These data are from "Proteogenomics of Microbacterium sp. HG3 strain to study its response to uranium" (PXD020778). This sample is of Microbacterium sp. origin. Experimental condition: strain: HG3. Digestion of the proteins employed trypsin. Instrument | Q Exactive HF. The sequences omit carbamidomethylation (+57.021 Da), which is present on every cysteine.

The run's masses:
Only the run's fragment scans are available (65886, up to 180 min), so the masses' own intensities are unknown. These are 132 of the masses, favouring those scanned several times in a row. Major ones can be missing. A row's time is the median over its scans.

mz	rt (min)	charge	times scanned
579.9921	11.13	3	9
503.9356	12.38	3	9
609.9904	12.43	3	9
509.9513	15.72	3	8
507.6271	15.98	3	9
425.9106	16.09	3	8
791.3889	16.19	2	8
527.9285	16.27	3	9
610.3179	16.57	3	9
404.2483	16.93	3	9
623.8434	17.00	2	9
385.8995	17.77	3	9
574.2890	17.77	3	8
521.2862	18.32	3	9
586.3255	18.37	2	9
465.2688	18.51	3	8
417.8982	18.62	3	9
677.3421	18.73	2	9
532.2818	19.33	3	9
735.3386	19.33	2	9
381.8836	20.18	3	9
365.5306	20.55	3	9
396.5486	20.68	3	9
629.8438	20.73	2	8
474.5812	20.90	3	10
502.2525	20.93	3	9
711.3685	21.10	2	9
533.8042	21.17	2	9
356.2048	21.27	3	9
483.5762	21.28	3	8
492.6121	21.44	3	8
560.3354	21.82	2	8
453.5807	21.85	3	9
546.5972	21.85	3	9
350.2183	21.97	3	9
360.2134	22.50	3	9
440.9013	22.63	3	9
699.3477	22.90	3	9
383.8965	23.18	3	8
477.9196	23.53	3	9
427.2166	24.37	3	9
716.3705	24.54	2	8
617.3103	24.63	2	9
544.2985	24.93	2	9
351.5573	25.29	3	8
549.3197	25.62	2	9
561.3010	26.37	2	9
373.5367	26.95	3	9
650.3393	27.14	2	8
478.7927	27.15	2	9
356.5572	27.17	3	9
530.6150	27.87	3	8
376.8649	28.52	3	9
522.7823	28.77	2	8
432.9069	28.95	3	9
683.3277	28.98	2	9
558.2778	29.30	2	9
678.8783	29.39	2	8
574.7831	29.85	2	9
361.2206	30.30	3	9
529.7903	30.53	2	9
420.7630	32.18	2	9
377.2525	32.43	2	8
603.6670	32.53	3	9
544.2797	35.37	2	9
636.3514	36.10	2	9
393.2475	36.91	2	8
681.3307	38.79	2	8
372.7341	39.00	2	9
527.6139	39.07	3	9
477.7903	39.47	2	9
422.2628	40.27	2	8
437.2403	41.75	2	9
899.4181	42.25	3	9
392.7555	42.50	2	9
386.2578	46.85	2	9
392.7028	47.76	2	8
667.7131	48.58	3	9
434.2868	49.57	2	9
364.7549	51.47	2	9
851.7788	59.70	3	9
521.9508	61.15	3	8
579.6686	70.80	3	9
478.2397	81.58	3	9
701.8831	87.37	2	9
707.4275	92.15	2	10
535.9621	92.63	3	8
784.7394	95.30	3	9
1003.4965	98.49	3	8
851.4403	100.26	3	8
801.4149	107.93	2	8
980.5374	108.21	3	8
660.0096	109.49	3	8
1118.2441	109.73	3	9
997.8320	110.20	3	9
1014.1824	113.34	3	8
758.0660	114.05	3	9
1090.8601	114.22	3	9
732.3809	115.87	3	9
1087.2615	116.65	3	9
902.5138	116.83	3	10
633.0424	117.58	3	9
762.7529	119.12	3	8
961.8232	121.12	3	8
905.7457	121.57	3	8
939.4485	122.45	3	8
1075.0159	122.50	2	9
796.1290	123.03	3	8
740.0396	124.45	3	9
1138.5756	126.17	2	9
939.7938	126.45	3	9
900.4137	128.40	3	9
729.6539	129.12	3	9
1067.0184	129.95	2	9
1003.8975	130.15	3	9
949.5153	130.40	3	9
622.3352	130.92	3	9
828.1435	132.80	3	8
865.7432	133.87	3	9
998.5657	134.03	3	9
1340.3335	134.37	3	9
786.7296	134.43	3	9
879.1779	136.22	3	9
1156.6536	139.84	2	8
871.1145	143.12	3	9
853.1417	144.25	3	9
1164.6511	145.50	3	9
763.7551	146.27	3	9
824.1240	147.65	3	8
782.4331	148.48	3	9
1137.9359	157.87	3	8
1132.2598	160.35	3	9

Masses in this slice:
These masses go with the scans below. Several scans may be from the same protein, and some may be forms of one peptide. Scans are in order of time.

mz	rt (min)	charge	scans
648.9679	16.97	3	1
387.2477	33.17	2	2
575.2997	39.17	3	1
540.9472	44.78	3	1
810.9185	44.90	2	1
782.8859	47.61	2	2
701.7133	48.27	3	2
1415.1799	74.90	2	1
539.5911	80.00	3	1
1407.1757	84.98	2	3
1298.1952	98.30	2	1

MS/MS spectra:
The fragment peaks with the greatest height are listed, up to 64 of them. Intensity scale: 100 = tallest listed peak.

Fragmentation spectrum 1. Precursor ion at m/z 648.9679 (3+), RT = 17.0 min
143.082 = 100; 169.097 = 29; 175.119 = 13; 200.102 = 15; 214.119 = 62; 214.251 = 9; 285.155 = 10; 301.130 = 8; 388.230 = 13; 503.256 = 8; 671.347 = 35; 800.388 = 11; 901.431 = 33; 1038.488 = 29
Peak annotations:
| m/z | ion |
|---|---|
| 175.12 | y1 |
| 388.23 | y4 |
| 503.26 | y5 |
| 671.35 | y7 |
| 800.39 | y8 |
| 901.43 | y9 |
| 1038.49 | y10 |
| 143.08 | b2 |
| 214.12 | b3 |
| 285.16 | b4 |
| 169.10 | internal-PA |
| 200.10 | internal-AQ |
| 301.13 | internal-YH |
Matches:
#1 AAAAQAEMYHTEPADAAAR	99%

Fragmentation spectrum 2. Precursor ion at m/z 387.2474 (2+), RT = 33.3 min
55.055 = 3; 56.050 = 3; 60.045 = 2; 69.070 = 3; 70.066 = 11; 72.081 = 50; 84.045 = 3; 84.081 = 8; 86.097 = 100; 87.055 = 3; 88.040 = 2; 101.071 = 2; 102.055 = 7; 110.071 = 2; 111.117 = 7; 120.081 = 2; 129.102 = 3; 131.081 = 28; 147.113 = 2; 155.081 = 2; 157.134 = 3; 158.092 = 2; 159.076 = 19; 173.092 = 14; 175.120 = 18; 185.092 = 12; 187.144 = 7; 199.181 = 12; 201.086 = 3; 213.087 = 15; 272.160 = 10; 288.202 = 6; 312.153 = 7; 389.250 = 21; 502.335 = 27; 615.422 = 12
Peak annotations:
| m/z | ion |
|---|---|
| 175.12 | y1 |
| 288.20 | y2 |
| 389.25 | y3 |
| 502.34 | y4 |
| 615.42 | y5 |
| 159.08 | b2 |
| 272.16 | b3 |
| 158.09 | y1-17 |
| 60.05 | a1 |
| 131.08 | a2 |
| 86.10 | immonium L/I |
Matches:
#1 SAIITIR	99%

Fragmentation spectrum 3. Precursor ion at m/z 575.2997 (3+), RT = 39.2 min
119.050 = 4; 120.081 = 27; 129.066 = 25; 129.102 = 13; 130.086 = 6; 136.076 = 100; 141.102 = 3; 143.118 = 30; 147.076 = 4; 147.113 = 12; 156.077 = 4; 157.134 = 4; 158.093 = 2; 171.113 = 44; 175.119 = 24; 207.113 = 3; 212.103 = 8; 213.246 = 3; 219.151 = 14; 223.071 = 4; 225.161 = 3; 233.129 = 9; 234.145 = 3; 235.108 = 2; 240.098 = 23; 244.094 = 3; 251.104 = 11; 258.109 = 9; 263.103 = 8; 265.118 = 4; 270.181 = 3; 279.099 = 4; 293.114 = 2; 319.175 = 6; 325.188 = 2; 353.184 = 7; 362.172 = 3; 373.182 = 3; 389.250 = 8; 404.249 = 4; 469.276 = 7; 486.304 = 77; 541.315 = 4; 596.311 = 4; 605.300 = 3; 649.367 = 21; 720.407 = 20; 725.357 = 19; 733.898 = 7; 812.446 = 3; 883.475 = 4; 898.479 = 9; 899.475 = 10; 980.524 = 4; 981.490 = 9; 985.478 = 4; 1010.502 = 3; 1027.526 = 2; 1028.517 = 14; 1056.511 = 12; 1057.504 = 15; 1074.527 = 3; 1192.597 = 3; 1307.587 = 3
Peak annotations:
| m/z | ion |
|---|---|
| 175.12 | y1 |
| 389.25 | y3 |
| 486.30 | y4 |
| 649.37 | y5 |
| 325.19 | y5^2 |
| 720.41 | y6 |
| 883.48 | y7 |
| 980.52 | y8 |
| 258.11 | b2 |
| 1074.53 | b9 |
| 158.09 | y1-17 |
| 469.28 | y4-17 |
| 240.10 | b2-18 |
| 353.18 | b3-18 |
| 596.31 | b5-18 |
| 725.36 | b6-18 |
| 985.48 | b8-18 |
| 1056.51 | b9-18 |
| 1057.50 | b9-17 |
| 207.11 | internal-YA-28 |
| 235.11 | internal-YA |
| 362.17 | internal-YPT |
| 373.18 | internal-SRE |
| 136.08 | immonium Y |
Matches:
#1 EQLSREPYAYPTLR selected as M+1	99%

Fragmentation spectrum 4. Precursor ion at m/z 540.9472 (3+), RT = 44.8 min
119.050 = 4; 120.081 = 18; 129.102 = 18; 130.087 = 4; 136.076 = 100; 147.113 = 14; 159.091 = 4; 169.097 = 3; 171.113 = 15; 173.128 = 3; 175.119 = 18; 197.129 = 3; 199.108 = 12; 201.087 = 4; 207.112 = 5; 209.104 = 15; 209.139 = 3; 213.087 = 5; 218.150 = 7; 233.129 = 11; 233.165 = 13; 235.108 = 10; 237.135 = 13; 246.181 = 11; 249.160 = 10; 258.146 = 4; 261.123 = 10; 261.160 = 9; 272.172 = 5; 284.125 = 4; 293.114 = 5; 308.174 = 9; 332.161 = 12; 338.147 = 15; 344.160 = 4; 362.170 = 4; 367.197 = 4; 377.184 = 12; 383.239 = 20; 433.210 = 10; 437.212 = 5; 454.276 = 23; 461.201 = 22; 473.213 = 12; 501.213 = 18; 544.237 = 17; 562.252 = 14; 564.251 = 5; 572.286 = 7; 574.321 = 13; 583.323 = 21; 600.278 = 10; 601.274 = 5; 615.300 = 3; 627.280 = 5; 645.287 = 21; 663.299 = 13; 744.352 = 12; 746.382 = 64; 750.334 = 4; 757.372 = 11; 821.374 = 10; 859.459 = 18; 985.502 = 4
Peak annotations:
| m/z | ion |
|---|---|
| 147.11 | y1 |
| 246.18 | y2 |
| 383.24 | y3 |
| 454.28 | y4 |
| 583.32 | y5 |
| 746.38 | y6 |
| 859.46 | y7 |
| 199.11 | b2 |
| 362.17 | b3 |
| 433.21 | b4 |
| 562.25 | b5 |
| 663.30 | b6 |
| 129.10 | y1-18 |
| 130.09 | y1-17 |
| 344.16 | b3-18 |
| 544.24 | b5-18 |
| 645.29 | b6-18 |
| 744.35 | b7-18 |
| 171.11 | a2 |
| 201.09 | internal-AE |
| 207.11 | internal-YA-28 |
| 209.10 | internal-AH |
| 209.14 | internal-HV-28 |
| 233.13 | internal-PY-28 |
| 235.11 | internal-YA |
| 237.14 | internal-HV |
| 261.12 | internal-PY |
| 293.11 | internal-YE |
| 308.17 | internal-AHV |
| 332.16 | internal-PYA |
| 338.15 | internal-EAH |
| 437.21 | internal-EAHV |
| 461.20 | internal-PYAE |
| 501.21 | internal-YEAH |
| 136.08 | immonium Y |
Matches:
#1 TPYAETVIYEAHVK	98%

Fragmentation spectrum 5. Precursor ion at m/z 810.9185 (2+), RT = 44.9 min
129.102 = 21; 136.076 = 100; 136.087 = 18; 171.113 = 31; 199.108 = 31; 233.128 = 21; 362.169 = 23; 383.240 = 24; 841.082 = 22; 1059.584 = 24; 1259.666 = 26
The same neutral mass as scan 4, at another charge and at about the same time. Shared peaks include that scan's b2, b3 and y3.
Peak annotations:
| m/z | ion |
|---|---|
| 383.24 | y3 |
| 1059.58 | y9 |
| 1259.67 | y11 |
| 199.11 | b2 |
| 362.17 | b3 |
| 129.10 | y1-18 |
| 171.11 | a2 |
| 136.08 | immonium Y |
Matches:
#1 TPYAETVIYEAHVK	90%

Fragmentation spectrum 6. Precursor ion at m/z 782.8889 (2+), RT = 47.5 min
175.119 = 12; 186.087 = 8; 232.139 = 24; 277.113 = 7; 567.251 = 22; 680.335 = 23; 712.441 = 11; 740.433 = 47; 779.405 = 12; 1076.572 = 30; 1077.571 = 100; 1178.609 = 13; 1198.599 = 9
Peak annotations:
| m/z | ion |
|---|---|
| 175.12 | y1 |
| 232.14 | y2 |
| 567.25 | y5 |
| 680.34 | y6 |
| 779.41 | y7 |
| 1076.57 | y10 |
Matches:
#1 SDGQTPTVVIGYDGR	90%

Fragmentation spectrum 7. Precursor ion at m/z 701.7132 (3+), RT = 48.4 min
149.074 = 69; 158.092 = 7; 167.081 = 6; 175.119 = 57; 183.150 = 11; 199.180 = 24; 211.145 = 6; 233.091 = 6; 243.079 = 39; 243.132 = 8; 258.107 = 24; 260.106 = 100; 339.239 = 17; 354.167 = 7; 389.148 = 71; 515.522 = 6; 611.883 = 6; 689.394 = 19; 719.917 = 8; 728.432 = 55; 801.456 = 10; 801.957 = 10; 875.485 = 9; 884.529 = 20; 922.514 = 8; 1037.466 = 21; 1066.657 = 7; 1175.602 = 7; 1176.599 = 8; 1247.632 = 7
Peak annotations:
| m/z | ion |
|---|---|
| 175.12 | y1 |
| 884.53 | y7 |
| 611.88 | y10^2 |
| 719.92 | y12^2 |
| 801.46 | y13^2 |
| 922.51 | y15^2 |
| 260.11 | b2 |
| 389.15 | b3 |
| 158.09 | y1-17 |
| 243.08 | b2-17 |
| 183.15 | internal-PI-28 |
| 211.15 | internal-PI |
| 243.13 | internal-EL |
| 258.11 | internal-QE |
| 339.24 | internal-PIK |
| 801.96 | y13^2 isotope |
Matches:
#1 MQELYSEPIKPELITRR	90%

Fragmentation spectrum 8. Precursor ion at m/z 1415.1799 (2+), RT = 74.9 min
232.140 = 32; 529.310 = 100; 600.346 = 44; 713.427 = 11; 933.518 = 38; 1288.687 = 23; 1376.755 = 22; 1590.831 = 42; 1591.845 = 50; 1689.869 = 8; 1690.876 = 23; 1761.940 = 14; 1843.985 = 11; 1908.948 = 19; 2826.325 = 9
Peak annotations:
| m/z | ion |
|---|---|
| 232.14 | y2 |
| 529.31 | y5 |
| 600.35 | y6 |
| 713.43 | y7 |
| 933.52 | y9 |
| 1288.69 | y13 |
| 1590.83 | y16 |
| 1689.87 | y17 |
| 1591.85 | y16 isotope |
Matches:
#1 AAYDDADTVM(+15.99)AVNTSGGQIGYLAPTVGR	90%

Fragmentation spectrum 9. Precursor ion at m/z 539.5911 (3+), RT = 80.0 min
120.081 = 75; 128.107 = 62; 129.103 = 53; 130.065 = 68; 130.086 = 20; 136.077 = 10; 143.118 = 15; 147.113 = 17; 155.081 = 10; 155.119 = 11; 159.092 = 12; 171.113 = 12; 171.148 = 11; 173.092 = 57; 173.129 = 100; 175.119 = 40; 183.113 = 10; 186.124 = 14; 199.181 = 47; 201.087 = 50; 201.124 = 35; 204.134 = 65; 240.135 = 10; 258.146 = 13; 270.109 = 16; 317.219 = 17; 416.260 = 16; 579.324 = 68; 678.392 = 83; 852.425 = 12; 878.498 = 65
Peak annotations: nothing assigned
Matches: none found

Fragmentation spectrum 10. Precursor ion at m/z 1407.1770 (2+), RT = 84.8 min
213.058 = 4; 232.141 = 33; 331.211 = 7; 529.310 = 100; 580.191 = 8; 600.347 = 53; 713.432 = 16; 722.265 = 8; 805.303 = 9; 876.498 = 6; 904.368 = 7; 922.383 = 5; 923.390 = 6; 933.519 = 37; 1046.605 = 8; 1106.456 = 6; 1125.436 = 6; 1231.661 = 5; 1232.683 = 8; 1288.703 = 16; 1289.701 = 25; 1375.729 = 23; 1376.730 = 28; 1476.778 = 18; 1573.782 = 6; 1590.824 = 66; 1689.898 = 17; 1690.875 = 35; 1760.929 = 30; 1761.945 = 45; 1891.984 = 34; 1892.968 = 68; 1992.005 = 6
Compared with scan 8, this peptide measures about 16.01 Da lighter. Shared peaks include that scan's y2, y5, y6, y7, y9, y13, y16 and y17.
Peak annotations:
| m/z | ion |
|---|---|
| 232.14 | y2 |
| 331.21 | y3 |
| 529.31 | y5 |
| 600.35 | y6 |
| 713.43 | y7 |
| 876.50 | y8 |
| 933.52 | y9 |
| 1046.61 | y10 |
| 1288.70 | y13 |
| 1375.73 | y14 |
| 1476.78 | y15 |
| 1590.82 | y16 |
| 1689.90 | y17 |
| 1760.93 | y18 |
| 1891.98 | y19 |
| 722.27 | b7 |
| 922.38 | b9 |
| 1573.78 | y16-17 |
| 805.30 | b8-18 |
| 904.37 | b9-18 |
| 1106.46 | b11-18 |
| 1289.70 | y13 isotope |
| 1376.73 | y14 isotope |
| 1761.95 | y18 isotope |
Matches:
#1 AAYDDADTVMAVNTSGGQIGYLAPTVGR	99%

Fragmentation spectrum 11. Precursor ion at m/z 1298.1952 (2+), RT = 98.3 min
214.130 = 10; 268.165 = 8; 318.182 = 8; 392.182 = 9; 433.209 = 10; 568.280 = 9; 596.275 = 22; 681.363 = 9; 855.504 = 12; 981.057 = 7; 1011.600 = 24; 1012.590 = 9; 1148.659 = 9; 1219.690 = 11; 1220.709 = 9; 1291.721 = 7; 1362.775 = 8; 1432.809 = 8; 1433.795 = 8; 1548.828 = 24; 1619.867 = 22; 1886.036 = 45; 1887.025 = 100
Peak annotations:
| m/z | ion |
|---|---|
| 855.50 | y8 |
| 1011.60 | y10 |
| 1148.66 | y11 |
| 1219.69 | y12 |
| 1432.81 | y15 |
| 1886.04 | y20 |
| 392.18 | b3 |
| 596.28 | b5 |
| 568.28 | a5 |
| 268.17 | internal-GIP |
| 318.18 | internal-LFG |
| 433.21 | internal-DLFG |
| 1887.03 | y20 isotope |
Matches:
#1 YDLFGIPAVADAAAAHGVTPAQAVLR selected as M+1	90%

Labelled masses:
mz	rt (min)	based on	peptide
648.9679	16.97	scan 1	AAAAQAEMYHTEPADAAAR
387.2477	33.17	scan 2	SAIITIR
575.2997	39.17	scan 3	EQLSREPYAYPTLR selected as M+1
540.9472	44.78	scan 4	TPYAETVIYEAHVK
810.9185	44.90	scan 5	TPYAETVIYEAHVK
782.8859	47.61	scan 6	SDGQTPTVVIGYDGR
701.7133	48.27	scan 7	MQELYSEPIKPELITRR
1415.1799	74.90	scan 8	AAYDDADTVM(+15.99)AVNTSGGQIGYLAPTVGR
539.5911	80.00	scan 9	unknown
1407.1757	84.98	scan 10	AAYDDADTVMAVNTSGGQIGYLAPTVGR
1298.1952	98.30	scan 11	YDLFGIPAVADAAAAHGVTPAQAVLR selected as M+1